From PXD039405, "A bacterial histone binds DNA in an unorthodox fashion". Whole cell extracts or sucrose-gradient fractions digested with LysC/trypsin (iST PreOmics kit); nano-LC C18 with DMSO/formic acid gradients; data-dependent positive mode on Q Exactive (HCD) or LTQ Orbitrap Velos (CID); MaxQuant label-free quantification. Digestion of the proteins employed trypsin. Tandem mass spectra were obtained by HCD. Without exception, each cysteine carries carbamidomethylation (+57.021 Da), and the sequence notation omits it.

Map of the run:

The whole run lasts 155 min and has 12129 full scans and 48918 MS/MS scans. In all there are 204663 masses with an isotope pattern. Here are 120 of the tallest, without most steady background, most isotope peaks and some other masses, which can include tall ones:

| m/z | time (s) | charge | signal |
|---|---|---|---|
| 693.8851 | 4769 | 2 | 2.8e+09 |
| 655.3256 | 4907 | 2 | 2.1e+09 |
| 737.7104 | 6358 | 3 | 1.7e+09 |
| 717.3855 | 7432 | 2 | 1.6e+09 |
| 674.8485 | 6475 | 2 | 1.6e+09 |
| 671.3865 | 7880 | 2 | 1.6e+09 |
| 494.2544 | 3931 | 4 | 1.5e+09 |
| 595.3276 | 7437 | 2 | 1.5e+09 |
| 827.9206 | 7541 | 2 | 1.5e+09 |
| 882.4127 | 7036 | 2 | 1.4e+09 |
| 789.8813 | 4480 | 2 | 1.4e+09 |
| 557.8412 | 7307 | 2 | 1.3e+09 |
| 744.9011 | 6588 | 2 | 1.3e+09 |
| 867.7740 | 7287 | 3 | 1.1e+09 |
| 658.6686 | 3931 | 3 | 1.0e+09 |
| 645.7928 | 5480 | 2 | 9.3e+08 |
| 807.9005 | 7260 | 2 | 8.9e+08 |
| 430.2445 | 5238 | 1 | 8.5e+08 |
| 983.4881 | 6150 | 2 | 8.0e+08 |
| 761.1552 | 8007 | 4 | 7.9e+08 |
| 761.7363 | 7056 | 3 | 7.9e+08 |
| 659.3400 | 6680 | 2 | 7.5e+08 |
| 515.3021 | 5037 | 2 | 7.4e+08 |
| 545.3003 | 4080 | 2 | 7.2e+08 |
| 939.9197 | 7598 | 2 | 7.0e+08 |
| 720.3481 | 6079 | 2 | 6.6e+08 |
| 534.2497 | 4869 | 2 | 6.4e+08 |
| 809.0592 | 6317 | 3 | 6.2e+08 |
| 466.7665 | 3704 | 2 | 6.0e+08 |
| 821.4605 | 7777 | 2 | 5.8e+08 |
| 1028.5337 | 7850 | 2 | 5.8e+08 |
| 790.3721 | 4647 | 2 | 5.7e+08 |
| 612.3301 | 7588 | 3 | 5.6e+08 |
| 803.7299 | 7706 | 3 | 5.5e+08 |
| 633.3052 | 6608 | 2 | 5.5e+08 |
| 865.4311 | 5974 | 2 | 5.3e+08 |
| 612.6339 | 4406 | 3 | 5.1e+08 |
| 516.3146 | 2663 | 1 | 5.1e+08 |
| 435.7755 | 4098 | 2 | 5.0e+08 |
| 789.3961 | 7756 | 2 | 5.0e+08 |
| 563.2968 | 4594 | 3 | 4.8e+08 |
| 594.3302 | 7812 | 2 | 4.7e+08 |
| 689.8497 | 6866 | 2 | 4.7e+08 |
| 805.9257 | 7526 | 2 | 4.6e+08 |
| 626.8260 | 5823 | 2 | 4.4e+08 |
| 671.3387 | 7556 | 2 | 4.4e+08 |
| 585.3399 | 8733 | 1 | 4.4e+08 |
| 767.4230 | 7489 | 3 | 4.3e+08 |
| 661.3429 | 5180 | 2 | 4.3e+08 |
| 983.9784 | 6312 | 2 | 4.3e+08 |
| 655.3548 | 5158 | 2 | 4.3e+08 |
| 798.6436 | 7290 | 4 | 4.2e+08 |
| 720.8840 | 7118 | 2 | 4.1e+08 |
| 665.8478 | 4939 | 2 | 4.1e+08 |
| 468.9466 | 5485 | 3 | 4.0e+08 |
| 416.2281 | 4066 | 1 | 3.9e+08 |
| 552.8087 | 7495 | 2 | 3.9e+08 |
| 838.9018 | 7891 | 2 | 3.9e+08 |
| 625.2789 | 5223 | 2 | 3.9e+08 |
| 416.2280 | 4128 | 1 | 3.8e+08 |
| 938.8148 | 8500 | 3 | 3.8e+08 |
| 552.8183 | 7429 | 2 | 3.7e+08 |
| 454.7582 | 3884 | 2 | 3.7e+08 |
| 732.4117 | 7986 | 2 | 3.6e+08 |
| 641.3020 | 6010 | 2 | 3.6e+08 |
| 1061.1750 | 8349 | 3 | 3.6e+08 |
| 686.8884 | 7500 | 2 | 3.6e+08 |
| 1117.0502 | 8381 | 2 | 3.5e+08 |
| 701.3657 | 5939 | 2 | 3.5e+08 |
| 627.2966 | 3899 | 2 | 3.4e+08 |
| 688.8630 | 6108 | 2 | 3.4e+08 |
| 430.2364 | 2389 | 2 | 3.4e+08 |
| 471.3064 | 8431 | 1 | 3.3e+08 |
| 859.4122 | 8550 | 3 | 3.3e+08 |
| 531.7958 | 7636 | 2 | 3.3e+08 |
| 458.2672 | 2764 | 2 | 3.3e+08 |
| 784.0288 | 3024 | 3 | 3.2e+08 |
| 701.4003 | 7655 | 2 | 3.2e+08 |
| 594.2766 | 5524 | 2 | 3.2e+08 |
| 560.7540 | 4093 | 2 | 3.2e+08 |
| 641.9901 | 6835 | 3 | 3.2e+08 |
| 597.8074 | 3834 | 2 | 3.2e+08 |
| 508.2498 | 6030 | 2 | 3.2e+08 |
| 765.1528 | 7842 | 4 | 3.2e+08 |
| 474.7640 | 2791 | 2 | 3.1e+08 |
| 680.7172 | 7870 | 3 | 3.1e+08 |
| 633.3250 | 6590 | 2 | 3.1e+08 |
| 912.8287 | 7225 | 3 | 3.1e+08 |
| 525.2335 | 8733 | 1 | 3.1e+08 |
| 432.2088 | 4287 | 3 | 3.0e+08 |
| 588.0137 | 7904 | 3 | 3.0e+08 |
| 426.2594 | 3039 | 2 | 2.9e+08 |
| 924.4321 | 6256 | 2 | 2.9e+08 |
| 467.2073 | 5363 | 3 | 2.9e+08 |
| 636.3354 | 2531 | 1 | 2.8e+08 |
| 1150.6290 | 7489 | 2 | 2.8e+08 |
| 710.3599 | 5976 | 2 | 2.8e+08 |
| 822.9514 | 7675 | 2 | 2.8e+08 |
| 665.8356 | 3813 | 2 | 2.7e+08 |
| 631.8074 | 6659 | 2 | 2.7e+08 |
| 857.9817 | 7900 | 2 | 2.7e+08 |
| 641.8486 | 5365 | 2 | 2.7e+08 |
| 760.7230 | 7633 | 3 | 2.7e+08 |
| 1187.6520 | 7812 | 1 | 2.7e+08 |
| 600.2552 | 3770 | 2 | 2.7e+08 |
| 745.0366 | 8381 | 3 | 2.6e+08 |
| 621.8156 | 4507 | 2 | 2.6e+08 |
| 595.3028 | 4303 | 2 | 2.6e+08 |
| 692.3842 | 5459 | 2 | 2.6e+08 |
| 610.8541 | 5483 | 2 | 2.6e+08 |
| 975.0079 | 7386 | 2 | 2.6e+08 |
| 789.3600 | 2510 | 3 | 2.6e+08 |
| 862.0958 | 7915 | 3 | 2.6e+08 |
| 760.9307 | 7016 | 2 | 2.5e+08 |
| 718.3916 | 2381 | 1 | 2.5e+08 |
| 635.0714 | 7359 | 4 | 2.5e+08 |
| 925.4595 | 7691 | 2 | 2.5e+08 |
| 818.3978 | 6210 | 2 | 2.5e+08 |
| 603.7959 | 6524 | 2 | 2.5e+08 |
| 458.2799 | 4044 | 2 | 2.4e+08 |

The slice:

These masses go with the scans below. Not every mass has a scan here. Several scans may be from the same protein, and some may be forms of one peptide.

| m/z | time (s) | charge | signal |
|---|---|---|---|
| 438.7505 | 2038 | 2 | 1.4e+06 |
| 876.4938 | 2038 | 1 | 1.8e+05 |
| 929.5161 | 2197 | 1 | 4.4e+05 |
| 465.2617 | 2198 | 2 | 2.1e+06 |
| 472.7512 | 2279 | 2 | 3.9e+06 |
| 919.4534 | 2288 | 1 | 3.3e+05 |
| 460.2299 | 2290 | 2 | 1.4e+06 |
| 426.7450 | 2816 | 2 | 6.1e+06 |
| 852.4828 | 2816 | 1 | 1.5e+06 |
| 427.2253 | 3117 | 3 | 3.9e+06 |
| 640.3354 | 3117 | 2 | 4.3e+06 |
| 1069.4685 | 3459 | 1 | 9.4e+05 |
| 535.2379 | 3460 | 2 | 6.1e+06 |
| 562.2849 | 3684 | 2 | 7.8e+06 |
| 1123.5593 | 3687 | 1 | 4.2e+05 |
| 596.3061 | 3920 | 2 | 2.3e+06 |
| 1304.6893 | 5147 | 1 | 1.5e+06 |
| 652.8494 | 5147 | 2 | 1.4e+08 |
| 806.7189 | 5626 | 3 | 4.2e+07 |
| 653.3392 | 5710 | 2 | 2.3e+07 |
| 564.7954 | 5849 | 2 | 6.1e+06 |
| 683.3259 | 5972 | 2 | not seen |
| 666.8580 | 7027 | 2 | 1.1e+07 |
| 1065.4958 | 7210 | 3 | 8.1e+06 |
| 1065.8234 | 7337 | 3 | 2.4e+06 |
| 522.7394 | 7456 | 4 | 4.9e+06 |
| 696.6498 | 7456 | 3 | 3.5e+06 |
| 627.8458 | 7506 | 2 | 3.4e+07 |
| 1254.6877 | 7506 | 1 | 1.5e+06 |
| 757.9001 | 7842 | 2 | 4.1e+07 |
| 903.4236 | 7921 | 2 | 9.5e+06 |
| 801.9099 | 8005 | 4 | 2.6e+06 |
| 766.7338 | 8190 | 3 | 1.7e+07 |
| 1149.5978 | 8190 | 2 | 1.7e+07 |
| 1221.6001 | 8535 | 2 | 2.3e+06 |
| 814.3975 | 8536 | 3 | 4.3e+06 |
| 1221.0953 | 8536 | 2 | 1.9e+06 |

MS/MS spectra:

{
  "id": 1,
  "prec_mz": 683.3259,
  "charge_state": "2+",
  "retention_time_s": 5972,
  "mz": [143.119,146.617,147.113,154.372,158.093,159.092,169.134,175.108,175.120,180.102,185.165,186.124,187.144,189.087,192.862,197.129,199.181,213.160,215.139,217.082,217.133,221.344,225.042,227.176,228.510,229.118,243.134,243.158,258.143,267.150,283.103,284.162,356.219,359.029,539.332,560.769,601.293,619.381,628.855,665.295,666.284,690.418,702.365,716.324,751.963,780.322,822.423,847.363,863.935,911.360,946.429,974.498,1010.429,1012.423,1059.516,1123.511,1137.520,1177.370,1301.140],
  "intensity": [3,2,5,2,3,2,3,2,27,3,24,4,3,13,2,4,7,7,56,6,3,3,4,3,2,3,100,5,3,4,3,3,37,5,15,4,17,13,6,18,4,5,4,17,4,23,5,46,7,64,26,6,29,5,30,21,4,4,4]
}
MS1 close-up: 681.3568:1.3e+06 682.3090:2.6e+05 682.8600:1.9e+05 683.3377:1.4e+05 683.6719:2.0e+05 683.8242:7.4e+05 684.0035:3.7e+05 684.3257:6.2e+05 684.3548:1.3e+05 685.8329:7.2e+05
Peak identities:
- 175.120: y1 +R
- 665.295: y5
- 780.322: y6 +D
- 911.360: y7 +M
- 1010.429: y8 +V
- 1123.511: y9 +L
- 243.134: b2 +LE
- 356.219: b3 +L
- 158.093: y1-NH3
- 601.293: y5-CH4SO
- 716.324: y6-CH4SO
- 847.363: y7-CH4SO
- 946.429: y8-CH4SO
- 1059.516: y9-CH4SO
- 215.139: a2
- 185.165: internal-LV-CO
- 213.160: internal-LV
- 229.118: internal-EV
Leading candidate: LELVMDM[+15.9949]EVDR (prob. 99%)

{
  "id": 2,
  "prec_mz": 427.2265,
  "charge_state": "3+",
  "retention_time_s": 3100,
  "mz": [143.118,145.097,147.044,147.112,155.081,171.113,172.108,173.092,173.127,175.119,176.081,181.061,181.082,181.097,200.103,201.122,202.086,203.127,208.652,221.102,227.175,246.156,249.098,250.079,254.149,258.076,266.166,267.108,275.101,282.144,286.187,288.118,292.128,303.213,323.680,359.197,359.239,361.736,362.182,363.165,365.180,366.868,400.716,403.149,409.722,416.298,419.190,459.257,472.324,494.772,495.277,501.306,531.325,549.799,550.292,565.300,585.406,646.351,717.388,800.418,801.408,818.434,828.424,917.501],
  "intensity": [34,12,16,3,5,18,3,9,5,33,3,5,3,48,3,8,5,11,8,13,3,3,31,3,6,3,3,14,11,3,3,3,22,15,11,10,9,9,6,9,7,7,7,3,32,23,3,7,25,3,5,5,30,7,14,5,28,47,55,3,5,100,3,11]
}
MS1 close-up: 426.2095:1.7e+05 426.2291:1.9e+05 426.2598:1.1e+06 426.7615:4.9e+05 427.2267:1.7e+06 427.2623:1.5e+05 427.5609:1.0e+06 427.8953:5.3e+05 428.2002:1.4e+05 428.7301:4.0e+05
Peak identities:
- 175.119: y1 +R
- 303.213: y2 +K
- 416.298: y3 +I
- 208.652: y3++
- 531.325: y4 +D
- 266.166: y4++
- 646.351: y5 +D
- 323.680: y5++
- 717.388: y6 +A
- 359.197: y6++
- 818.434: y7 +T
- 409.722: y7++
- 917.501: y8 +V
- 459.257: y8++
- 494.772: y9++ +A
- 292.128: b2 +YQ
- 363.165: b3 +A
- 286.187: y2-NH3
- 800.418: y7-H2O
- 801.408: y7-NH3
- 400.716: y7-H2O++
- 549.799: y10-H2O++
- 550.292: y10-NH3++
- 275.101: b2-NH3
- 143.118: internal-AV-CO
- 145.097: internal-TA-CO
- 155.081: internal-TA-H2O
- 171.113: internal-AV
- 172.108: internal-QA-CO
- 173.092: internal-TA
- 173.127: internal-VT-CO
- 200.103: internal-QA
- 201.122: internal-VT
- 288.118: internal-TAD
- 403.149: internal-TADD
Leading candidate: YQAVTADDIKR (prob. 99%)

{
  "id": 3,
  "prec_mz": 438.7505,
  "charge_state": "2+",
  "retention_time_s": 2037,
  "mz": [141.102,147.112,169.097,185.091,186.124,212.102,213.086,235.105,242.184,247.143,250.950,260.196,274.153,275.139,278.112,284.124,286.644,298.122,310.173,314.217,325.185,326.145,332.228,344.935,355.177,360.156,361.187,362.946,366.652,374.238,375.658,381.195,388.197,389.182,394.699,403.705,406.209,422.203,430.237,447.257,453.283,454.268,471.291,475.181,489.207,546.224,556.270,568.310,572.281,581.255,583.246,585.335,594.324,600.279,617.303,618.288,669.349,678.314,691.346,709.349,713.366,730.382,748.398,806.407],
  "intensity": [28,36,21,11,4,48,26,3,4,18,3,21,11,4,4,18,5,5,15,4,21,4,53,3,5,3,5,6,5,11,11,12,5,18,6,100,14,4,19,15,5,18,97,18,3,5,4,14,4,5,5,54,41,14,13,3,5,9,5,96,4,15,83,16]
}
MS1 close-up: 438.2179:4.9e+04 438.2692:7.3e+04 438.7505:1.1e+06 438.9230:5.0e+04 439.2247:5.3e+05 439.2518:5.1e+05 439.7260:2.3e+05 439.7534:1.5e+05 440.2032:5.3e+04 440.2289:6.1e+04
Peak identities:
- 147.112: y1 +K
- 260.196: y2 +L
- 374.238: y3 +N
- 471.291: y4 +P
- 585.335: y5 +N
- 748.398: y6 +Y
- 406.209: b3 +KYN
- 617.303: b5 +PN
- 730.382: b6 +L
- 242.184: y2-H2O
- 453.283: y4-H2O
- 454.268: y4-NH3
- 568.310: y5-NH3
- 274.153: b2-H2O
- 275.139: b2-NH3
- 388.197: b3-H2O
- 389.182: b3-NH3
- 600.279: b5-NH3
- 713.366: b6-NH3
- 430.237: prec-NH3++
- 325.185: internal-PNL
- 326.145: internal-NPN
- 489.207: internal-YNPN
Leading candidate: KYNPNLK (prob. 99%)

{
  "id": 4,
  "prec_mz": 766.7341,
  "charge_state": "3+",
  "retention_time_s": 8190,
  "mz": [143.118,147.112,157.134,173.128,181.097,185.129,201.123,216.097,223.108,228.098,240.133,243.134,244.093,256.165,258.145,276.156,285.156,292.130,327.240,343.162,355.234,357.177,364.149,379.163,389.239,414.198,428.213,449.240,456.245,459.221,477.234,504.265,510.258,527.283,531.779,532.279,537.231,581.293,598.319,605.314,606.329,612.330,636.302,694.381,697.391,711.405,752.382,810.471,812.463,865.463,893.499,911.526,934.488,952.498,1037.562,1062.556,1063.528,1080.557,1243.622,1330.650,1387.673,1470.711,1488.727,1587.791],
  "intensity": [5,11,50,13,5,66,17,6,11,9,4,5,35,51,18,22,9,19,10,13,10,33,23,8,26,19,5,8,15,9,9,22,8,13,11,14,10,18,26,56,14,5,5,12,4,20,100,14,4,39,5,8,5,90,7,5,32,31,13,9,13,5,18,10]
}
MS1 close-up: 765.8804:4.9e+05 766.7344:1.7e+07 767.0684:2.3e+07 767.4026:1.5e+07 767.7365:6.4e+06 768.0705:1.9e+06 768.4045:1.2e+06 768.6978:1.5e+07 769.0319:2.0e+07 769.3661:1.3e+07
Peak identities:
- 147.112: y1 +K
- 276.156: y2 +E
- 389.239: y3 +L
- 504.265: y4 +D
- 605.314: y5 +T
- 752.382: y6 +F
- 865.463: y7 +L
- 952.498: y8 +S
- 1080.557: y9 +Q
- 1243.622: y10 +Y
- 1330.650: y11 +S
- 1387.673: y12 +G
- 1488.727: y13 +T
- 1587.791: y14 +V
- 185.129: b2 +AL
- 256.165: b3 +A
- 355.234: b4 +V
- 598.319: b6 +NE
- 711.405: b7 +I
- 810.471: b8 +V
- 911.526: b9 +T
- 258.145: y2-H2O
- 934.488: y8-H2O
- 1062.556: y9-H2O
- 1063.528: y9-NH3
- 531.779: y9-H2O++
- 1470.711: y13-H2O
- 581.293: b6-NH3
- 694.381: b7-NH3
- 1037.562: b11-H2O
- 157.134: a2
- 327.240: a4
- 173.128: internal-VT-CO
- 201.123: internal-VT
- 216.097: internal-QS
- 243.134: internal-EI
- 244.093: internal-NE
- 285.156: internal-AVN
- 292.130: internal-YQ
- 343.162: internal-VNE
- 357.177: internal-NEI
- 364.149: internal-FTD
- 379.163: internal-SYQ
- 414.198: internal-AVNE
- 449.240: internal-SLFT
- 456.245: internal-VNEI
- 477.234: internal-LFTD
- 532.279: y9-H2O++ 13C
Leading candidate: ALAVNEIVTGSYQSLFTDLEK (prob. 99%)

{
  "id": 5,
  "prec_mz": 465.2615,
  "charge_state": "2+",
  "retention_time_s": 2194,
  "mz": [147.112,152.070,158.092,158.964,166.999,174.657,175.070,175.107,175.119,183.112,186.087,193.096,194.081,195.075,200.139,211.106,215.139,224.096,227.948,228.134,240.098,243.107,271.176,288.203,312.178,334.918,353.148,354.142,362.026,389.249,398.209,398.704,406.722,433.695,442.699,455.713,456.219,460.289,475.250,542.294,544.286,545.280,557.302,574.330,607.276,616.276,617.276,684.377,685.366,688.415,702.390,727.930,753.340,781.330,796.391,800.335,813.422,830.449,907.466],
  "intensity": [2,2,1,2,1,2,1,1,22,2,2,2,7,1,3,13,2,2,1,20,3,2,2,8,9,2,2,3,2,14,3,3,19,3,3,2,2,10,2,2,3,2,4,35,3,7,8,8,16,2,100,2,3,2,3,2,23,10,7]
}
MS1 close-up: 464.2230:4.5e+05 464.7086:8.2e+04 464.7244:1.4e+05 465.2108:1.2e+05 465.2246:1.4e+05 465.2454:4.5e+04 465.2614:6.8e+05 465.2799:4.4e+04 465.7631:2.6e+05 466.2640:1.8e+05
Peak identities:
- 175.119: y1 +R
- 288.203: y2 +L
- 389.249: y3 +T
- 460.289: y4 +A
- 574.330: y5 +N
- 702.390: y6 +Q
- 830.449: y7 +Q
- 228.134: b2 +VQ
- 158.092: y1-NH3
- 271.176: y2-NH3
- 557.302: y5-NH3
- 684.377: y6-H2O
- 685.366: y6-NH3
- 813.422: y7-NH3
- 406.722: y7-H2O++
- 211.106: b2-NH3
- 200.139: a2
- 186.087: internal-NA
- 215.139: internal-TL
- 243.107: internal-QN
Leading candidate: VQQNATLR (prob. 99%)

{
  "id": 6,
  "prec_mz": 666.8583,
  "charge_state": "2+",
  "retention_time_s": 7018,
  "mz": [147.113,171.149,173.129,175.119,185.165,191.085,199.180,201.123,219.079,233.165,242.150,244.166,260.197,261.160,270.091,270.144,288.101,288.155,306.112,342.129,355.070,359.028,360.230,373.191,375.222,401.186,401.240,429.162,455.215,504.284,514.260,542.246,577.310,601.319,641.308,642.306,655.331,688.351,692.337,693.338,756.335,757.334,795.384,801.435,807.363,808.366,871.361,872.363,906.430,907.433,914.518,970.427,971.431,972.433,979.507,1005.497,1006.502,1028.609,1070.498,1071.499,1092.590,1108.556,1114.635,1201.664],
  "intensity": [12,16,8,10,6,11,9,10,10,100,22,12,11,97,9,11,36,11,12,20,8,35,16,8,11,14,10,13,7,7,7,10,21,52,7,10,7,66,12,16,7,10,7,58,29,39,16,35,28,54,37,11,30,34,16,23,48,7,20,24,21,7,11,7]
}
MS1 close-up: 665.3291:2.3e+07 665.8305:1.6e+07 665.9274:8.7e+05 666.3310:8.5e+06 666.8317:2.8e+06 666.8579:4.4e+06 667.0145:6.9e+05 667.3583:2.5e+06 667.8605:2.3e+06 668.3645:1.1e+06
Peak identities:
- 147.113: y1 +K
- 260.197: y2 +L
- 375.222: y3 +D
- 601.319: y5 +PE
- 688.351: y6 +S
- 801.435: y7 +I
- 914.518: y8 +L
- 1114.635: y10 +SL
- 1201.664: y11 +S
- 219.079: b2 +MS
- 306.112: b3 +S
- 288.101: b3-H2O
- 401.186: b4-H2O
- 191.085: a2
- 270.144: internal-SSL-H2O
- 288.155: internal-SSL
- 342.129: internal-PED
- 401.240: internal-SSLL
- 429.162: internal-SPED
- 455.215: internal-PEDL
Leading candidate: MSSLLISPEDLK (prob. 99%)
Probably mixed in: FLVVDDFATM[+15.9949]R, 2+, precursor 665.33. Ions: y1 175.119, b2 261.160, b3 360.230, y5 641.308, y6 756.335, y7 871.361, y8 970.427

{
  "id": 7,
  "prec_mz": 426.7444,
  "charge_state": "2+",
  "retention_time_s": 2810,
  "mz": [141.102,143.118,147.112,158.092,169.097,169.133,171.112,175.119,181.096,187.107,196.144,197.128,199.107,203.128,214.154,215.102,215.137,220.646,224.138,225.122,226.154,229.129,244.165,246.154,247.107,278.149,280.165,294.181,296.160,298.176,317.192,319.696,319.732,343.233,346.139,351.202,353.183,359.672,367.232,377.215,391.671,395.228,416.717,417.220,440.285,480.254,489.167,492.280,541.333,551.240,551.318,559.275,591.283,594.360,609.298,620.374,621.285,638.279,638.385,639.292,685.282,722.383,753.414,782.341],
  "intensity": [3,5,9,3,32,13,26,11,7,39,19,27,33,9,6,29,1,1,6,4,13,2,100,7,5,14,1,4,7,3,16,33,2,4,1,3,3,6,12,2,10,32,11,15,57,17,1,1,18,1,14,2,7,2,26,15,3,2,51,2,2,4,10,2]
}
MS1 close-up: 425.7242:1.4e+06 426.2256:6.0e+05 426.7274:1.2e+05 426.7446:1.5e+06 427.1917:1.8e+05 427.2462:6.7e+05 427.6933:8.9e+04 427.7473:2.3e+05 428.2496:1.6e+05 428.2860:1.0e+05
Peak identities:
- 147.112: y1 +K
- 244.165: y2 +P
- 343.233: y3 +V
- 440.285: y4 +P
- 220.646: y4++
- 541.333: y5 +T
- 638.385: y6 +P
- 319.696: y6++
- 753.414: y7 +D
- 215.102: b2 +VD
- 226.154: y2-H2O
- 620.374: y6-H2O
- 187.107: a2
- 169.133: internal-PV-CO
- 171.112: internal-PT-CO
- 181.096: internal-PT-H2O
- 197.128: internal-PV
- 199.107: internal-PT
- 278.149: internal-PTP-H2O
- 280.165: internal-TPV-H2O
- 294.181: internal-PVP
- 296.160: internal-PTP
- 298.176: internal-TPV
- 395.228: internal-PTPV
- 492.280: internal-PTPVP
Leading candidate: VDPTPVPK (prob. 99%)

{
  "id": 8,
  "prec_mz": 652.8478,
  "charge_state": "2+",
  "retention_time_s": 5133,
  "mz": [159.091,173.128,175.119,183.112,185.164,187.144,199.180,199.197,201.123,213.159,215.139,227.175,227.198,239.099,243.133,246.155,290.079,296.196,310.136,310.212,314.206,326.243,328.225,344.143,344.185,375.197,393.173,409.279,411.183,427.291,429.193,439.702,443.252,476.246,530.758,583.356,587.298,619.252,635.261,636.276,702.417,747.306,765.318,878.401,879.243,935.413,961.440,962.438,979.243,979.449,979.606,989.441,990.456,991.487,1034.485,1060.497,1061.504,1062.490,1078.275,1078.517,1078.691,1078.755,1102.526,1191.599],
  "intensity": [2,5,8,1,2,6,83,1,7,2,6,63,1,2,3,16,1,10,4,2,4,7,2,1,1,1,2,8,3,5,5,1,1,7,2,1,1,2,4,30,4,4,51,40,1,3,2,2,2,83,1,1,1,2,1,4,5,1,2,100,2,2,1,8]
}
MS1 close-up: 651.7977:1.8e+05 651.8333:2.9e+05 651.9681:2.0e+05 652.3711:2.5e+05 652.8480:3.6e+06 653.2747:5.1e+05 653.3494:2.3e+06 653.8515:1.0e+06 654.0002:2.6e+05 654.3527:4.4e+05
Peak identities:
- 175.119: y1 +R
- 246.155: y2 +A
- 375.197: y3 +E
- 476.246: y4 +T
- 636.276: y5 +C
- 765.318: y6 +E
- 878.401: y7 +L
- 439.702: y7++
- 979.449: y8 +T
- 1078.517: y9 +V
- 1191.599: y10 +I
- 227.175: b2 +II
- 326.243: b3 +V
- 427.291: b4 +T
- 619.252: y5-NH3
- 747.306: y6-H2O
- 961.440: y8-H2O
- 1060.497: y9-H2O
- 530.758: y9-H2O++
- 587.298: y10-H2O++
- 409.279: b4-H2O
- 199.180: a2
- 173.128: internal-VT-CO
- 183.112: internal-VT-H2O
- 185.164: internal-IV-CO
- 187.144: internal-TL-CO
- 201.123: internal-VT
- 213.159: internal-IV
- 215.139: internal-TL
- 243.133: internal-LE
- 290.079: internal-EC
- 296.196: internal-IVT-H2O
- 314.206: internal-IVT
- 443.252: internal-VTLE
- 962.438: y8-H2O 13C
- 1061.504: y9-H2O 13C
Leading candidate: IIVTLECTEAR (prob. 99%)

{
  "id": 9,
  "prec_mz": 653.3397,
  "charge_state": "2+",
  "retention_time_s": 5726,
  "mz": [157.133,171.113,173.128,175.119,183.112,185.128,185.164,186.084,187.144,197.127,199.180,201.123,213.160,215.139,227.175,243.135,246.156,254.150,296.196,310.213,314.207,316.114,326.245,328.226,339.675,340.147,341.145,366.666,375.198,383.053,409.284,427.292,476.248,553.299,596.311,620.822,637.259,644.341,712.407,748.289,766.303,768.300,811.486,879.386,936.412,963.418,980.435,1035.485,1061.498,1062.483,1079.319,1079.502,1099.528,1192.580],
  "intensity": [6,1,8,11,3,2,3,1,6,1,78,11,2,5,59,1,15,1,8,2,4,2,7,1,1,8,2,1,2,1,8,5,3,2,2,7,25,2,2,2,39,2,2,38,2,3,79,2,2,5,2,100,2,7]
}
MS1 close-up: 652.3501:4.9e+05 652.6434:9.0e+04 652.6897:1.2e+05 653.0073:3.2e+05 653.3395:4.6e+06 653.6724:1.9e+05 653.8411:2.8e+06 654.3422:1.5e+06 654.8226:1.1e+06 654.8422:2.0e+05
Peak identities: none made
Leading candidate: unknown

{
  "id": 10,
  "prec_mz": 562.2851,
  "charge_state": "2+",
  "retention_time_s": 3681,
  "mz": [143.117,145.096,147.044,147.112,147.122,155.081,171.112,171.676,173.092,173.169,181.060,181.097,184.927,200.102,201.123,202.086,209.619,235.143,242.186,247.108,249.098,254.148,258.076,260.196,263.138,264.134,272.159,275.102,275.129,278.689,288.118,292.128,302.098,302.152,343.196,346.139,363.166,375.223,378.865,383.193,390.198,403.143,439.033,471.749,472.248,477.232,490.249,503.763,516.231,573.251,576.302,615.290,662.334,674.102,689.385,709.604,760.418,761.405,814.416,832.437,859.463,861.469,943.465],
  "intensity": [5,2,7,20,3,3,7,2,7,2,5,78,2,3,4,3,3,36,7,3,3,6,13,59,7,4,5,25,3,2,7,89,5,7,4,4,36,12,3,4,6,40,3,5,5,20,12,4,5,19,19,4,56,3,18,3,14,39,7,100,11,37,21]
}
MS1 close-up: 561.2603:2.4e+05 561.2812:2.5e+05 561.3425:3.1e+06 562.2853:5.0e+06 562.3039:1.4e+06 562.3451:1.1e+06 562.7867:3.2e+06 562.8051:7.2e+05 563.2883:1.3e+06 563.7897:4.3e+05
Against scan 2, the neutral mass is about 156.10 Da lighter. The peaks in common include that scan's b2 and b3. Moved by the same mass: scan 2's y2 to 147.112 (y1 here), y3 to 260.196 (y2 here), y4 to 375.223 (y3 here), y5 to 490.249 (y4 here), y7 to 662.334 (y6 here).
Peak identities:
- 147.112: y1 +K
- 260.196: y2 +I
- 375.223: y3 +D
- 490.249: y4 +D
- 662.334: y6 +TA
- 761.405: y7 +V
- 832.437: y8 +A
- 292.128: b2 +YQ
- 363.166: b3 +A
- 242.186: y2-H2O
- 943.465: y9-NH3
- 471.749: y9-H2O++
- 275.102: b2-NH3
- 346.139: b3-NH3
- 264.134: a2
- 143.117: internal-AV-CO
- 145.096: internal-TA-CO
- 155.081: internal-TA-H2O
- 171.112: internal-AV
- 173.092: internal-TA
- 200.102: internal-QA
- 201.123: internal-VT
- 254.148: internal-AVT-H2O
- 272.159: internal-AVT
- 288.118: internal-TAD
- 302.098: internal-ADD
- 343.196: internal-AVTA
- 403.143: internal-TADD
- 472.248: y9-H2O++ 13C
Leading candidate: YQAVTADDIK (prob. 99%)
Probably mixed in: VYTAIVSGGEK, 2+, precursor 562.30. Ions: b2 263.138, y4 390.198, y5 477.232, y7 689.385, y8 760.418, y9 861.469

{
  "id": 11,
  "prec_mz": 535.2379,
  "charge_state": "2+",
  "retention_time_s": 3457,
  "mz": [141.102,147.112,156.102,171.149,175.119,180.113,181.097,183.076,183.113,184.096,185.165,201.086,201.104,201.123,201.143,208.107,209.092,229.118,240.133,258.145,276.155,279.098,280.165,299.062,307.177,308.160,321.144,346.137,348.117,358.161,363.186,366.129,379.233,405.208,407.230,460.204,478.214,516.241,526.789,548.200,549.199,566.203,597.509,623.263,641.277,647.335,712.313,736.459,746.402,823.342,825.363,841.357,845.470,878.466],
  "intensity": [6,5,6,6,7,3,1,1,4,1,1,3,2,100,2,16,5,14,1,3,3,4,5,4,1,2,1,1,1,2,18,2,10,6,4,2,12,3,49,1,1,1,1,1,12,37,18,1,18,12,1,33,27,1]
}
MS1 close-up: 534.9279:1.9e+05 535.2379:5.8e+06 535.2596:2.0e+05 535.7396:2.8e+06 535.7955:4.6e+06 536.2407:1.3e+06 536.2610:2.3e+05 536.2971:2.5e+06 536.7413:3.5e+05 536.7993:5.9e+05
Peak identities:
- 147.112: y1 +K
- 276.155: y2 +E
- 363.186: y3 +S
- 478.214: y4 +D
- 641.277: y5 +Y
- 321.144: y5++
- 712.313: y6 +A
- 841.357: y7 +E
- 229.118: b2 +DI
- 358.161: b3 +E
- 258.145: y2-H2O
- 460.204: y4-H2O
- 623.263: y5-H2O
- 823.342: y7-H2O
- 201.123: a2
- 183.076: internal-EA-H2O
- 201.086: internal-EA
- 279.098: internal-YD
- 348.117: internal-YDS-H2O
- 366.129: internal-YDS
Leading candidate: DIEAYDSEK (prob. 99%)
Probably mixed in: QPVVIETER, 2+, precursor 535.80. Ions: y1 175.119, y3 405.208, y5 647.335, y6 746.402, y7 845.470

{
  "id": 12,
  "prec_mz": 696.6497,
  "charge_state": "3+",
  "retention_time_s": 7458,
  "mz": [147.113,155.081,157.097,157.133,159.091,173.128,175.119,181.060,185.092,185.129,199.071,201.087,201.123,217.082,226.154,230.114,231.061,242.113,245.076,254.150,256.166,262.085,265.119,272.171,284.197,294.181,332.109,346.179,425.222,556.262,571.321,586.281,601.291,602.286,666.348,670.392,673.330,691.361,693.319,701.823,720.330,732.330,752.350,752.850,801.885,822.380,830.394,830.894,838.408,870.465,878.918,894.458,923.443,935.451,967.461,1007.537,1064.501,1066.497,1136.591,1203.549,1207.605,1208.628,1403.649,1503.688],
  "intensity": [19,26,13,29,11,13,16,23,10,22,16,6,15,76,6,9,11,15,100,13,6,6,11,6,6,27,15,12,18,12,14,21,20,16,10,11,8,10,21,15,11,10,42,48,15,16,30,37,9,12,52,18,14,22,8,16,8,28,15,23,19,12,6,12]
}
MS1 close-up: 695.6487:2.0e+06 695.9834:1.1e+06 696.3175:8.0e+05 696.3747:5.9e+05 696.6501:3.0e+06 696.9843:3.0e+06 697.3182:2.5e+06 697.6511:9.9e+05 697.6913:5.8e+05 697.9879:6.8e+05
Peak identities:
- 147.113: y1 +K
- 294.181: y2 +F
- 425.222: y3 +M
- 556.262: y4 +M
- 693.319: y5 +H
- 935.451: y7 +LE
- 1066.497: y8 +M
- 1203.549: y9 +H
- 701.823: y12++ +GAA
- 1503.688: y13 +T
- 752.350: y13++
- 801.885: y14++ +V
- 830.394: y15++ +G
- 878.918: y16++ +P
- 586.281: y16+++
- 245.076: b2 +DE
- 332.109: b3 +S
- 217.082: a2
- 155.081: internal-PG
- 157.097: internal-GV
- 173.128: internal-VT-CO
- 185.092: internal-SP
- 201.123: internal-VT
- 230.114: internal-TGA
- 242.113: internal-SPG
- 254.150: internal-PGV
- 752.850: y13++ 13C
- 830.894: y15++ 13C
Leading candidate: DESPGVTGAAHMLEHMMFK (prob. 99%)

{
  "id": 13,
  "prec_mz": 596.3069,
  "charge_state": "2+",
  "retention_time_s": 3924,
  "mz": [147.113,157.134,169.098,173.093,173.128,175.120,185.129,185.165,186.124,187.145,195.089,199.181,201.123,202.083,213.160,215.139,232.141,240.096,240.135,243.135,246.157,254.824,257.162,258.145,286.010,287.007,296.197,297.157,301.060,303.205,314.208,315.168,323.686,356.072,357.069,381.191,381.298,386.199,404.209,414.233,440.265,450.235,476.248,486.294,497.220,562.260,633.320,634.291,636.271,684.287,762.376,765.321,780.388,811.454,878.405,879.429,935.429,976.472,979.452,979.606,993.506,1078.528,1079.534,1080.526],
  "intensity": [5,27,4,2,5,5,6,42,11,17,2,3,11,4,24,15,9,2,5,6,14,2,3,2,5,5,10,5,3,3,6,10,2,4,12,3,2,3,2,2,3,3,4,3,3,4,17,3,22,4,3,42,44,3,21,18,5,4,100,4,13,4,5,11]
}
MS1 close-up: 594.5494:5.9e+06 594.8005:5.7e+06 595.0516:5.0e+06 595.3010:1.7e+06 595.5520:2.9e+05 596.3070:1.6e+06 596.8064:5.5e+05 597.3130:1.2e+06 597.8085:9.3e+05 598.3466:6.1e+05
Relative to scan 8, the neutral mass is about 113.08 Da lighter. Shared peaks include that scan's y1, y2, y4, y6, y7, y8 and y9. Shifted by that mass: that scan's b3 to 213.160 (b2 here), b4 to 314.208 (b3 here).
Peak identities:
- 175.120: y1 +R
- 246.157: y2 +A
- 476.248: y4 +TE
- 765.321: y6 +EC
- 878.405: y7 +L
- 979.452: y8 +T
- 1078.528: y9 +V
- 213.160: b2 +IV
- 314.208: b3 +T
- 296.197: b3-H2O
- 185.165: a2
- 173.128: internal-VT-CO
- 187.145: internal-TL-CO
- 201.123: internal-VT
- 215.139: internal-TL
- 243.135: internal-LE
- 1079.534: y9 13C
Leading candidate: IVTLECTEAR (prob. 99%)

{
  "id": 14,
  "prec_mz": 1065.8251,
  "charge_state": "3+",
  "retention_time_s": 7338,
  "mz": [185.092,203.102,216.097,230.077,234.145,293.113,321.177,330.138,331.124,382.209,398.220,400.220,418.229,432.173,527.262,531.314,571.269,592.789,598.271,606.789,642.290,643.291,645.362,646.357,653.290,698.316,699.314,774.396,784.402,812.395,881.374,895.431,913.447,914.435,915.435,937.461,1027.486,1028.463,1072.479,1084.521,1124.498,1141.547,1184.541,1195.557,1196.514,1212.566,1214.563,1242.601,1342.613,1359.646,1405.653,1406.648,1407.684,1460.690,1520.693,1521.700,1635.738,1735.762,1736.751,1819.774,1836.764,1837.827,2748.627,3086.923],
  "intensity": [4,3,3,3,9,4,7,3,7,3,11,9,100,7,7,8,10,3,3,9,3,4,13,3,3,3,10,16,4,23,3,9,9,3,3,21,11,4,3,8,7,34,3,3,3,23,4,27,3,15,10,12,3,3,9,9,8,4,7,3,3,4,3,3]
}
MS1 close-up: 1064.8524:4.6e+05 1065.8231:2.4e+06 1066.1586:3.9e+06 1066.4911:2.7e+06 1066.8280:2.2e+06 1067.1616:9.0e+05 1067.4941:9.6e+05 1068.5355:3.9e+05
Peak identities:
- 234.145: y2 +SK
- 321.177: y3 +S
- 418.229: y4 +P
- 531.314: y5 +L
- 645.362: y6 +N
- 774.396: y7 +E
- 937.461: y8 +Y
- 1084.521: y9 +F
- 1242.601: y11 +TG
- 1405.653: y12 +Y
- 1520.693: y13 +D
- 1735.762: y15 +TN
- 398.220: b3 +IFH
- 527.262: b4 +E
- 642.290: b5 +N[+0.9840]
- 699.314: b6 +G
- 812.395: b7 +I
- 913.447: b8 +T
- 1027.486: b9 +N
- 1141.547: b10 +N
- 571.269: b10++
- 1212.566: b11 +A
- 606.789: b11++
- 1359.646: b12 +F
- 1460.690: b13 +T
- 400.220: y4-H2O
- 1819.774: y16-NH3
- 895.431: b8-H2O
- 1124.498: b10-NH3
- 1195.557: b11-NH3
- 598.271: b11-NH3++
- 1342.613: b12-NH3
- 784.402: a7
- 185.092: internal-PS
- 203.102: internal-TT
- 216.097: internal-TN
- 230.077: internal-ND
- 293.113: internal-YE
- 331.124: internal-TND
- 432.173: internal-TTND
- 1406.648: y12 13C
- 1521.700: y13 13C
- 1736.751: y15 13C
Leading candidate: IFHEN[+0.9840]GITNNAFTTNDYTGFYENLPSSK (prob. 99%)

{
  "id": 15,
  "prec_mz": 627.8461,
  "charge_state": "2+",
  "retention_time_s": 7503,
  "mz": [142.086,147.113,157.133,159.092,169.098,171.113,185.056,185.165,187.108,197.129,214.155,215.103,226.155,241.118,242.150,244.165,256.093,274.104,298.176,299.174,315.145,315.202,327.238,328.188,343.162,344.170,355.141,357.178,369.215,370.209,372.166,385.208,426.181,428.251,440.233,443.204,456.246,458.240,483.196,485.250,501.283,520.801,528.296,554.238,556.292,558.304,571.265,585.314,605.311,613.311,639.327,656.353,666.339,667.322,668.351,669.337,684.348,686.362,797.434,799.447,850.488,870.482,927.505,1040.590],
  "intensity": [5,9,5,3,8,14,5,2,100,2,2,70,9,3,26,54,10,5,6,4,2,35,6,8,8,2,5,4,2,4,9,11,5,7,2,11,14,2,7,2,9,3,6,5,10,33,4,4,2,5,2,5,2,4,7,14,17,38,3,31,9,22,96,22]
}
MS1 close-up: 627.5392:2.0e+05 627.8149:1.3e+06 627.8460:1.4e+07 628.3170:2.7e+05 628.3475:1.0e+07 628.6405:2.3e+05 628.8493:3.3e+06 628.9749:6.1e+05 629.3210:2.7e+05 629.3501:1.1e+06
Peak identities:
- 147.113: y1 +K
- 244.165: y2 +P
- 315.202: y3 +A
- 501.283: y4 +W
- 558.304: y5 +G
- 686.362: y6 +Q
- 799.447: y7 +I
- 870.482: y8 +A
- 927.505: y9 +G
- 1040.590: y10 +I
- 520.801: y10++
- 215.103: b2 +DV
- 328.188: b3 +I
- 385.208: b4 +G
- 456.246: b5 +A
- 226.155: y2-H2O
- 298.176: y3-NH3
- 669.337: y6-NH3
- 187.108: a2
- 428.251: a5
- 169.098: internal-AP
- 171.113: internal-IG
- 214.155: internal-IQ-CO
- 242.150: internal-IQ
- 299.174: internal-IQG
- 315.145: internal-GWA
- 370.209: internal-GAIQ
- 372.166: internal-QGW
- 443.204: internal-QGWA
- 485.250: internal-IQGW
- 159.092: imm(W)
Leading candidate: DVIGAIQGWAPK (prob. 99%)

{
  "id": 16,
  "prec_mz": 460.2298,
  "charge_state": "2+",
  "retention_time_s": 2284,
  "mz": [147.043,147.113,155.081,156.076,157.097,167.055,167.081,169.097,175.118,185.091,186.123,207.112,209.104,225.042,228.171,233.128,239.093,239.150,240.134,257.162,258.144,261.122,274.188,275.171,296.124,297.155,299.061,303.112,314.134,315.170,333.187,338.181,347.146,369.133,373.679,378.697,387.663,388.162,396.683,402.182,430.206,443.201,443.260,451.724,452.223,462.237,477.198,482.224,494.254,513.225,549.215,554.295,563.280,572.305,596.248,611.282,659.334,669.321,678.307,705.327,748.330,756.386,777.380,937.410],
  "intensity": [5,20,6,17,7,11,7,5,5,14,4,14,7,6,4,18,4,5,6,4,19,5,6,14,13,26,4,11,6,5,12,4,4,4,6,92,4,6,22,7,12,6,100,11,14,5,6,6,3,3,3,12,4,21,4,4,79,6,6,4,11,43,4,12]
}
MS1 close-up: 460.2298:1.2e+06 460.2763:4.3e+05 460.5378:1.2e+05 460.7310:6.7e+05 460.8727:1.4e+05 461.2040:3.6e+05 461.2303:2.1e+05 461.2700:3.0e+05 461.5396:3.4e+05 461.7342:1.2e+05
Peak identities:
- 147.113: y1 +K
- 275.171: y2 +Q
- 443.260: y4 +PA
- 572.305: y5 +E
- 659.334: y6 +S
- 756.386: y7 +P
- 378.697: y7++
- 261.122: b2 +YP
- 477.198: b4 +SE
- 257.162: y2-H2O
- 258.144: y2-NH3
- 554.295: y5-H2O
- 233.128: a2
- 157.097: internal-PS-CO
- 167.081: internal-PS-H2O
- 169.097: internal-PA
- 185.091: internal-PS
- 296.124: internal-PSE-H2O
- 297.155: internal-PAQ
- 314.134: internal-PSE
- 482.224: internal-PSEPA
Leading candidate: YPSEPAQK (prob. 99%)
Probably mixed in: AYAHCVDTEGTR, 3+, precursor 460.54. Ions: y1 175.118, y3 333.187, b4 443.201, y5 563.280, y6 678.307

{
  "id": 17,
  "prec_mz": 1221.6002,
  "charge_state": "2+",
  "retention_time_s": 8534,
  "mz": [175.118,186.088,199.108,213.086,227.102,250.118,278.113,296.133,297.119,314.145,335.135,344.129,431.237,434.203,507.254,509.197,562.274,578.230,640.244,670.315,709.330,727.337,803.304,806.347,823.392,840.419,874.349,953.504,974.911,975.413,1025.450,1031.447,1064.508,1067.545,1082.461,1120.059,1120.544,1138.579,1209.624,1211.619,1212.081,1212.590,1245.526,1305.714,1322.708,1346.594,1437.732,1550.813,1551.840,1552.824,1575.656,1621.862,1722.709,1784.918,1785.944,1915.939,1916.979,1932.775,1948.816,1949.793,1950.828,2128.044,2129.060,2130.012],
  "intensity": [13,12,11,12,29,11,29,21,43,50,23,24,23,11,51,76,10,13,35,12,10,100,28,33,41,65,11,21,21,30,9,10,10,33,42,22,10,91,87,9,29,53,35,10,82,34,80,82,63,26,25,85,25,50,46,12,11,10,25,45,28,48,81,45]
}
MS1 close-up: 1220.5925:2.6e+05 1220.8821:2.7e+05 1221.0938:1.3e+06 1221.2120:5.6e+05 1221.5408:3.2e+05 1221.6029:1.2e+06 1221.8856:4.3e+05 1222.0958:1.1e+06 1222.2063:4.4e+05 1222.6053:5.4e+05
Peak identities:
- 175.118: y1 +R
- 507.254: y5
- 670.315: y6 +Y
- 727.337: y7 +G
- 840.419: y8 +L
- 953.504: y9 +I
- 1067.545: y10 +N
- 1138.579: y11 +A
- 1209.624: y12 +A
- 1322.708: y13 +L
- 1437.732: y14 +D
- 1550.813: y15 +L
- 1621.862: y16 +A
- 1784.918: y17 +Y
- 1915.939: y18 +M
- 2128.044: y20 +PD
- 1064.508: y20++
- 186.088: b2 +QG
- 314.145: b3 +Q
- 709.330: y7-H2O
- 823.392: y8-NH3
- 296.133: b3-H2O
- 297.119: b3-NH3
- 509.197: b5-NH3
- 640.244: b6-NH3
- 803.304: b7-NH3
- 874.349: b8-NH3
- 1212.081: prec-H2O++
- 1212.590: prec-NH3++
- 213.086: internal-PD
- 278.113: internal-GYG
- 344.129: internal-PDM
- 578.230: internal-PDMYA
- 2129.060: y20 13C
Leading candidate: QGQPDMYALDLAANILGYGTSSR as its M+1 isotope (prob. 90%)

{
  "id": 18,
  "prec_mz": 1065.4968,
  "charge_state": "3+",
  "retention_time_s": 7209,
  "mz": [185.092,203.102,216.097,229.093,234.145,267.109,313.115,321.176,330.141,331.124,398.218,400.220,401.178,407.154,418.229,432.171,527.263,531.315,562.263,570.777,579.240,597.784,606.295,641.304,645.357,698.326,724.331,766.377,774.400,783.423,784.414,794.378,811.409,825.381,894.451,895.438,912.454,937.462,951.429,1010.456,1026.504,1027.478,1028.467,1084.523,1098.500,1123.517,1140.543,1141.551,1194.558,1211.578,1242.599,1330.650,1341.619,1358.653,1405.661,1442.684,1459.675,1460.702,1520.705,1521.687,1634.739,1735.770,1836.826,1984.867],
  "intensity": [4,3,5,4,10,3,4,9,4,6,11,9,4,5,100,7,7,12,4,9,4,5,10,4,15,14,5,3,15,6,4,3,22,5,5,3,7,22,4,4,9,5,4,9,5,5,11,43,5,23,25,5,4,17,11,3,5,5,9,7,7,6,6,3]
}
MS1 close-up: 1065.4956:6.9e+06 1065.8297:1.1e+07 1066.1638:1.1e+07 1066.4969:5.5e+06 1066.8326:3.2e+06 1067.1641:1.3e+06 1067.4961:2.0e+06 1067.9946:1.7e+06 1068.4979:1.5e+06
Against scan 14, the neutral mass is about 0.98 Da lighter. Recurring here: that scan's y6, y7, y8, y9, y11, y12, y13 and y15. Shifted by that mass: that scan's b5 to 641.304, b6 to 698.326, b7 to 811.409, b8 to 912.454, b9 to 1026.504.
Peak identities:
- 234.145: y2 +SK
- 321.176: y3 +S
- 418.229: y4 +P
- 531.315: y5 +L
- 645.357: y6 +N
- 774.400: y7 +E
- 937.462: y8 +Y
- 1084.523: y9 +F
- 1141.551: y10 +G
- 1242.599: y11 +T
- 1405.661: y12 +Y
- 1520.705: y13 +D
- 1634.739: y14 +N
- 1735.770: y15 +T
- 1836.826: y16 +T
- 398.218: b3 +IFH
- 527.263: b4 +E
- 641.304: b5 +N
- 698.326: b6 +G
- 811.409: b7 +I
- 912.454: b8 +T
- 1026.504: b9 +N
- 1140.543: b10 +N
- 570.777: b10++
- 1211.578: b11 +A
- 606.295: b11++
- 1358.653: b12 +F
- 400.220: y4-H2O
- 794.378: b7-NH3
- 894.451: b8-H2O
- 895.438: b8-NH3
- 1123.517: b10-NH3
- 562.263: b10-NH3++
- 1194.558: b11-NH3
- 597.784: b11-NH3++
- 1341.619: b12-NH3
- 1442.684: b13-NH3
- 1330.650: a12
- 185.092: internal-PS
- 203.102: internal-TT
- 216.097: internal-TN
- 229.093: internal-NN
- 267.109: internal-HE
- 313.115: internal-TND-H2O
- 330.141: internal-TNN
- 331.124: internal-TND
- 401.178: internal-TNNA
- 407.154: internal-YEN
- 432.171: internal-TTND
Leading candidate: IFHENGITNNAFTTNDYTGFYENLPSSK (prob. 99%)

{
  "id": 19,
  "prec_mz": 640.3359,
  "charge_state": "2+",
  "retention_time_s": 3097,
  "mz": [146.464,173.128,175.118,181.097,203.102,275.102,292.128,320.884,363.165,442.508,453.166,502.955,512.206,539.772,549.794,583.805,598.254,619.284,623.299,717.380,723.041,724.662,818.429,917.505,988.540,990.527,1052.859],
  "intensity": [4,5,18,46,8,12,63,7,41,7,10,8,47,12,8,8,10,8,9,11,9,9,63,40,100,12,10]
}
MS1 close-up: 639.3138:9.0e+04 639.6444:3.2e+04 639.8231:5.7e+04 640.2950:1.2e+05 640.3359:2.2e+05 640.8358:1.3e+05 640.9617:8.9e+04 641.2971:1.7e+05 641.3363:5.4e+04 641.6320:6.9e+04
Same neutral mass as scan 2, at another charge and at about the same time. Recurring here: that scan's b2, b3, y1, y6, y7 and y8.
Peak identities:
- 175.118: y1 +R
- 717.380: y6
- 818.429: y7 +T
- 917.505: y8 +V
- 988.540: y9 +A
- 292.128: b2 +YQ
- 363.165: b3 +A
- 549.794: y10-H2O++
- 275.102: b2-NH3
Leading candidate: YQAVTADDIKR (prob. 99%)

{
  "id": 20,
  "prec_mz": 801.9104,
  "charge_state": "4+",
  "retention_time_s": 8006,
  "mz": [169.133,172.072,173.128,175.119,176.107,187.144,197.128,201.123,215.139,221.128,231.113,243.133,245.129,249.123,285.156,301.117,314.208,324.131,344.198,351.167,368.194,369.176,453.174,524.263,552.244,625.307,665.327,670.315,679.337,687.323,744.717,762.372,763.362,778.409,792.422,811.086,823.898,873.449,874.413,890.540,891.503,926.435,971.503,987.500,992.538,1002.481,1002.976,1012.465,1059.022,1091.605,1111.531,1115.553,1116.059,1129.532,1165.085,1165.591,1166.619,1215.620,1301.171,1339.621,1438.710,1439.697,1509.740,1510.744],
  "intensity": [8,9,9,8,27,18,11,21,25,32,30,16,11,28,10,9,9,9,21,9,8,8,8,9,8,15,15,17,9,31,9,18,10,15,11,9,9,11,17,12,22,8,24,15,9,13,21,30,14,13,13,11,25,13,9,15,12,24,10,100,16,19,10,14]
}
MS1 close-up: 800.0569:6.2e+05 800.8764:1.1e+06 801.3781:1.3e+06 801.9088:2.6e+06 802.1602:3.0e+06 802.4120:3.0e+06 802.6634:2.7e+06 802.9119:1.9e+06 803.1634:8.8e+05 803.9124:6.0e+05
Peak identities:
- 175.119: y1 +R
- 524.263: y3 +WY
- 625.307: y4 +T
- 762.372: y5 +H
- 1012.465: y7 +SY
- 1111.531: y8 +V
- 1339.621: y10 +PM
- 670.315: y10++
- 1438.710: y11 +V
- 1509.740: y12 +A
- 823.898: y13++ +H
- 1002.481: y16++ +LED
- 1059.022: y17++ +L
- 1115.553: y18++ +L
- 1165.085: y19++ +V
- 1215.620: y20++ +T
- 249.123: b2 +FT
- 231.113: b2-H2O
- 344.198: b3-H2O
- 221.128: a2
- 169.133: internal-VP-CO
- 172.072: internal-NG
- 173.128: internal-TV-CO
- 187.144: internal-TL-CO
- 197.128: internal-VP
- 201.123: internal-TV
- 215.139: internal-TL
- 243.133: internal-LE
- 285.156: internal-NGL
- 314.208: internal-LTV
- 324.131: internal-DHA
- 453.174: internal-EDHA
- 1002.976: y16++ 13C
- 1116.059: y18++ 13C
- 1165.591: y19++ 13C
- 1510.744: y12 13C
Leading candidate: FTLENGLTVLLLEDHAVPMVSYHTWYR (prob. 99%)

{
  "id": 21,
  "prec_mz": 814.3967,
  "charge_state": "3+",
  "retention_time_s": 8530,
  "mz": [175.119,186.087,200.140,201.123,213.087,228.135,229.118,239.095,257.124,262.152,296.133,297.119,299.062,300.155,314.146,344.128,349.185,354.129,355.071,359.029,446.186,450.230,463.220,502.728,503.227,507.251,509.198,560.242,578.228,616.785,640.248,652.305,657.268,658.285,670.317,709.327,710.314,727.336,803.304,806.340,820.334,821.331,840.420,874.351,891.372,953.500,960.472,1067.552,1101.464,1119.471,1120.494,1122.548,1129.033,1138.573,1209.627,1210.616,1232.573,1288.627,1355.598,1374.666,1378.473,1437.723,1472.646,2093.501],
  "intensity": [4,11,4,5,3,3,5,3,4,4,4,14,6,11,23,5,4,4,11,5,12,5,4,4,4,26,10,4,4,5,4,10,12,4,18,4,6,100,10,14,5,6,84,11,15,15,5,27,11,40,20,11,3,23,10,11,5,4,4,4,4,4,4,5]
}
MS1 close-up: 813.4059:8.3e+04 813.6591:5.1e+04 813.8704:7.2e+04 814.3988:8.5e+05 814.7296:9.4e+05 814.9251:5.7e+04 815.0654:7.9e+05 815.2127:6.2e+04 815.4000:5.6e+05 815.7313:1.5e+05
Peak identities:
- 175.119: y1 +R
- 262.152: y2 +S
- 349.185: y3 +S
- 450.230: y4 +T
- 507.251: y5 +G
- 670.317: y6 +Y
- 727.336: y7 +G
- 840.420: y8 +L
- 953.500: y9 +I
- 1067.552: y10 +N
- 1138.573: y11 +A
- 1209.627: y12 +A
- 1437.723: y14 +DL
- 186.087: b2 +QG
- 314.146: b3 +Q
- 657.268: b6 +PDM
- 820.334: b7 +Y
- 891.372: b8 +A
- 1119.471: b10 +LD
- 1232.573: b11 +L
- 652.305: y6-H2O
- 709.327: y7-H2O
- 710.314: y7-NH3
- 296.133: b3-H2O
- 297.119: b3-NH3
- 509.198: b5-NH3
- 640.248: b6-NH3
- 803.304: b7-NH3
- 874.351: b8-NH3
- 1101.464: b10-H2O
- 200.140: internal-NI-CO
- 201.123: internal-LD-CO
- 213.087: internal-PD
- 228.135: internal-NI
- 229.118: internal-LD
- 257.124: internal-AAN
- 300.155: internal-ALD
- 344.128: internal-PDM
- 463.220: internal-YALD
- 578.228: internal-PDMYA
Leading candidate: QGQPDMYALDLAANILGYGTSSR (prob. 99%)

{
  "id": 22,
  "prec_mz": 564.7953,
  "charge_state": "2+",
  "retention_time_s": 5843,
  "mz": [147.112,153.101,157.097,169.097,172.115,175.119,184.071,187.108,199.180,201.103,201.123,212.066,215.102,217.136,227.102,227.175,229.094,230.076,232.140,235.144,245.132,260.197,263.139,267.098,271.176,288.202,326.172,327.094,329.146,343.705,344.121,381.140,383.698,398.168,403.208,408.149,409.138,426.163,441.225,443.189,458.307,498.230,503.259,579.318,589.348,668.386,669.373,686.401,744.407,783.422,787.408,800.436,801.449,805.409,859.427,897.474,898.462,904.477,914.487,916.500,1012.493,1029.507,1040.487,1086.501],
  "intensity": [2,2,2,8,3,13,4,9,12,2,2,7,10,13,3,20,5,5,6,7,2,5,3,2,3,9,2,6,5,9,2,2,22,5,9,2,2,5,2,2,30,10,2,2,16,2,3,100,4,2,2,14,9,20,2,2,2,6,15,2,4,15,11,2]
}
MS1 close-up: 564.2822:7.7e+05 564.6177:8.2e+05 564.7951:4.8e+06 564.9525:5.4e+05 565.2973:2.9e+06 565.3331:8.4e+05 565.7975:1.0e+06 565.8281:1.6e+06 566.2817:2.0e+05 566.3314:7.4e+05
Peak identities:
- 175.119: y1 +R
- 288.202: y2 +L
- 458.307: y4 +GL
- 589.348: y5 +M
- 686.401: y6 +P
- 343.705: y6++
- 800.436: y7 +N
- 914.487: y8 +N
- 1029.507: y9 +D
- 215.102: b2 +VD
- 329.146: b3 +N
- 443.189: b4 +N
- 271.176: y2-NH3
- 669.373: y6-NH3
- 783.422: y7-NH3
- 1012.493: y9-NH3
- 426.163: b4-NH3
- 187.108: a2
- 199.180: internal-LL-CO
- 227.175: internal-LL
- 229.094: internal-NN
- 230.076: internal-DN
- 344.121: internal-DNN
Leading candidate: VDNNPMGLLR (prob. 99%)

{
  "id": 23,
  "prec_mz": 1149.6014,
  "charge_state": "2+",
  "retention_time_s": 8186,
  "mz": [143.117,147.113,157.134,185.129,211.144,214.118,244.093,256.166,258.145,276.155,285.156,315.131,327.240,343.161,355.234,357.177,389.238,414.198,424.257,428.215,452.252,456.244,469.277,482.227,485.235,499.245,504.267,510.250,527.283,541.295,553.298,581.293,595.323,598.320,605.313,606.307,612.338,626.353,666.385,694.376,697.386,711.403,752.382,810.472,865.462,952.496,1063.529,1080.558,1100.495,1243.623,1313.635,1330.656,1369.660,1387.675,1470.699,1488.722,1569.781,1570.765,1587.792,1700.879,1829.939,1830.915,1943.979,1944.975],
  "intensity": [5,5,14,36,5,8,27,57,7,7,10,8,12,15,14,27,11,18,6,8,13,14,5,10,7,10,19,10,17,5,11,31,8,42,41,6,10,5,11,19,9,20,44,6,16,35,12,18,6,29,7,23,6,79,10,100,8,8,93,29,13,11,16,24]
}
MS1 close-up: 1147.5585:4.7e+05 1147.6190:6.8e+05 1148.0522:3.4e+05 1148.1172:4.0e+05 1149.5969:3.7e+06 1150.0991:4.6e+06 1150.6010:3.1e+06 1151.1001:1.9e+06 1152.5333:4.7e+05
The same neutral mass as scan 4, at another charge and at about the same time. The peaks in common include scan 4's y7, y8, y9, y10, y11, y12, y13 and y14.
Peak identities:
- 147.113: y1 +K
- 276.155: y2 +E
- 389.238: y3 +L
- 504.267: y4 +D
- 605.313: y5 +T
- 752.382: y6 +F
- 865.462: y7 +L
- 952.496: y8 +S
- 1080.558: y9 +Q
- 1243.623: y10 +Y
- 1330.656: y11 +S
- 1387.675: y12 +G
- 1488.722: y13 +T
- 1587.792: y14 +V
- 1700.879: y15 +I
- 185.129: b2 +AL
- 256.166: b3 +A
- 355.234: b4 +V
- 469.277: b5 +N
- 598.320: b6 +E
- 711.403: b7 +I
- 810.472: b8 +V
- 258.145: y2-H2O
- 1063.529: y9-NH3
- 1313.635: y11-NH3
- 1369.660: y12-H2O
- 1470.699: y13-H2O
- 1569.781: y14-H2O
- 1570.765: y14-NH3
- 452.252: b5-NH3
- 581.293: b6-NH3
- 694.376: b7-NH3
- 157.134: a2
- 327.240: a4
- 214.118: internal-VN
- 244.093: internal-NE
- 285.156: internal-AVN
- 343.161: internal-VNE
- 357.177: internal-NEI
- 414.198: internal-AVNE
- 456.244: internal-VNEI
Leading candidate: ALAVNEIVTGSYQSLFTDLEK (prob. 99%)

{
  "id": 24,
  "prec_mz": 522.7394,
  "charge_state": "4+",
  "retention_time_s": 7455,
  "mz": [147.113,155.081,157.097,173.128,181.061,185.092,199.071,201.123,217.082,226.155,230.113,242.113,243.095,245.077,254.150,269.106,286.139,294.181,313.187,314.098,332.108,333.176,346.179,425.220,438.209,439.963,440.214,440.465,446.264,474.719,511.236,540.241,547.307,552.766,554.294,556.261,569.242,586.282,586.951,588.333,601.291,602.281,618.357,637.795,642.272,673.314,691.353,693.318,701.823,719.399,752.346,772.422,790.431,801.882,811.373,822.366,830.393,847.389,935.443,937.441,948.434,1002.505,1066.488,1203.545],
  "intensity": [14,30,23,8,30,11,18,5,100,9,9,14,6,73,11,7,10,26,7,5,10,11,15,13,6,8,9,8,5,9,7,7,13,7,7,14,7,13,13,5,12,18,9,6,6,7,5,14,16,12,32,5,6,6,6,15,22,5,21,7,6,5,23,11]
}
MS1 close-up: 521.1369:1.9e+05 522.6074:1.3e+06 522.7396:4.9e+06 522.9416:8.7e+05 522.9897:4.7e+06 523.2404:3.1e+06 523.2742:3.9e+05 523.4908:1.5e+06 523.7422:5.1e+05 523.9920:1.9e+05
The same neutral mass as scan 12, in a different charge state and at about the same time. Shared peaks include that scan's y7, y8, y9, y12++, y13++, y14++, y15++ and y16+++.
Peak identities:
- 147.113: y1 +K
- 294.181: y2 +F
- 425.220: y3 +M
- 556.261: y4 +M
- 693.318: y5 +H
- 822.366: y6 +E
- 935.443: y7 +L
- 1066.488: y8 +M
- 1203.545: y9 +H
- 602.281: y9++
- 637.795: y10++ +A
- 673.314: y11++ +A
- 701.823: y12++ +G
- 752.346: y13++ +T
- 801.882: y14++ +V
- 830.393: y15++ +G
- 586.282: y16+++ +P
- 439.963: y16++++
- 245.077: b2 +DE
- 332.108: b3 +S
- 314.098: b3-H2O
- 217.082: a2
- 155.081: internal-PG
- 157.097: internal-GV
- 173.128: internal-VT-CO
- 185.092: internal-SP
- 201.123: internal-VT
- 230.113: internal-TGA
- 242.113: internal-SPG
- 254.150: internal-PGV
- 269.106: internal-HM
- 511.236: internal-HMLE
- 440.214: y16++++ 13C
- 440.465: y16++++ 13C2
Leading candidate: DESPGVTGAAHMLEHMMFK (prob. 99%)
Probably mixed in: LGDLFTEATATIGEK, 3+, precursor 522.61. Ions: b3 286.139, y3 333.176, y4 446.264, y5 547.307, y8 790.431

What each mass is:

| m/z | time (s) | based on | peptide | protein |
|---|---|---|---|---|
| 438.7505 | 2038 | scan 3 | KYNPNLK | rpmG |
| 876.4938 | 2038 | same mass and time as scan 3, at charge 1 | KYNPNLK | rpmG |
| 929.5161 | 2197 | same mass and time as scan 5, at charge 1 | VQQNATLR | Protease (Q6MNZ5) |
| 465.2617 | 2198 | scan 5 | VQQNATLR | Protease (Q6MNZ5) |
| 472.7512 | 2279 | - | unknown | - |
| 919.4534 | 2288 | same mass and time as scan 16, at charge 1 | YPSEPAQK | Protease (Q6MNZ5) |
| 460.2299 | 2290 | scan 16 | YPSEPAQK | Protease (Q6MNZ5) |
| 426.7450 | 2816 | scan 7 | VDPTPVPK | Protease (Q6MNZ5) |
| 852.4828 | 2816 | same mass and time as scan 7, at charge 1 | VDPTPVPK | Protease (Q6MNZ5) |
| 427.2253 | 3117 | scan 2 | YQAVTADDIKR | Protease (Q6MNZ5) |
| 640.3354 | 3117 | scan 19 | YQAVTADDIKR | Protease (Q6MNZ5) |
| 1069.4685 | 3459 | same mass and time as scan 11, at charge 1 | DIEAYDSEK | Protease (Q6MNZ5) |
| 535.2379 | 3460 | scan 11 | DIEAYDSEK | Protease (Q6MNZ5) |
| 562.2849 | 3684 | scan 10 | YQAVTADDIK | Protease (Q6MNZ5) |
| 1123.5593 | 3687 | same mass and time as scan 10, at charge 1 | YQAVTADDIK | Protease (Q6MNZ5) |
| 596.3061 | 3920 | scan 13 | IVTLECTEAR | rpmG |
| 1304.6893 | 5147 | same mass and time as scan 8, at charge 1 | IIVTLECTEAR | rpmG |
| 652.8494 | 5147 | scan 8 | IIVTLECTEAR | rpmG |
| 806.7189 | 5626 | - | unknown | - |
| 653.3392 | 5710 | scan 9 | unknown | - |
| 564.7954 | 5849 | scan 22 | VDNNPMGLLR | Protease (Q6MNZ5) |
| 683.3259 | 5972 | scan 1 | LELVMDM[+15.9949]EVDR | Protease (Q6MNZ5) |
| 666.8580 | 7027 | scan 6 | MSSLLISPEDLK | Protease (Q6MNZ5) |
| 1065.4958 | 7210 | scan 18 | IFHENGITNNAFTTNDYTGFYENLPSSK | Protease (Q6MNZ5) |
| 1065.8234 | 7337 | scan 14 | IFHEN[+0.9840]GITNNAFTTNDYTGFYENLPSSK | Protease (Q6MNZ5) |
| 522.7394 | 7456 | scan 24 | DESPGVTGAAHMLEHMMFK | Protease (Q6MNZ5) |
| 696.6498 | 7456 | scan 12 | DESPGVTGAAHMLEHMMFK | Protease (Q6MNZ5) |
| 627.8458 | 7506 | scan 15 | DVIGAIQGWAPK | Protease (Q6MNZ5) |
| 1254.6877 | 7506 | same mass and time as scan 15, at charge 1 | DVIGAIQGWAPK | Protease (Q6MNZ5) |
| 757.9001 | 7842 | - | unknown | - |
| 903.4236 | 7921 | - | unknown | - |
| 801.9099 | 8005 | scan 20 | FTLENGLTVLLLEDHAVPMVSYHTWYR | Protease (Q6MNZ5) |
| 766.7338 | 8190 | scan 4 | ALAVNEIVTGSYQSLFTDLEK | Protease (Q6MNZ5) |
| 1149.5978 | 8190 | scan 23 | ALAVNEIVTGSYQSLFTDLEK | Protease (Q6MNZ5) |
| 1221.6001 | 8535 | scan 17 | QGQPDMYALDLAANILGYGTSSR as its M+1 isotope | Protease (Q6MNZ5) |
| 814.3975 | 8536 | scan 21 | QGQPDMYALDLAANILGYGTSSR | Protease (Q6MNZ5) |
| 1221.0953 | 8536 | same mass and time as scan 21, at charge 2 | QGQPDMYALDLAANILGYGTSSR | Protease (Q6MNZ5) |

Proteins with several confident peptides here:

- Scans 1, 2, 4, 5, 6, 7, 10, 11, 12, 14, 15, 16, 17, 18, 19, 20, 21, 22, 23 and 24: 15 peptides of Protease (Bd1077, Q6MNZ5). These scans cover residues 20-27, 32-43, 55-81, 86-104, 117-167, 181-190, 213-221, 269-284, 301-323 and 411-442 of its 466 residues.
- Scans 3, 8 and 13: 3 peptides of Large ribosomal subunit protein bL33 (rpmG, A0A1Z3N7D4). These scans cover residues 8-18 and 44-50 of its 59 residues.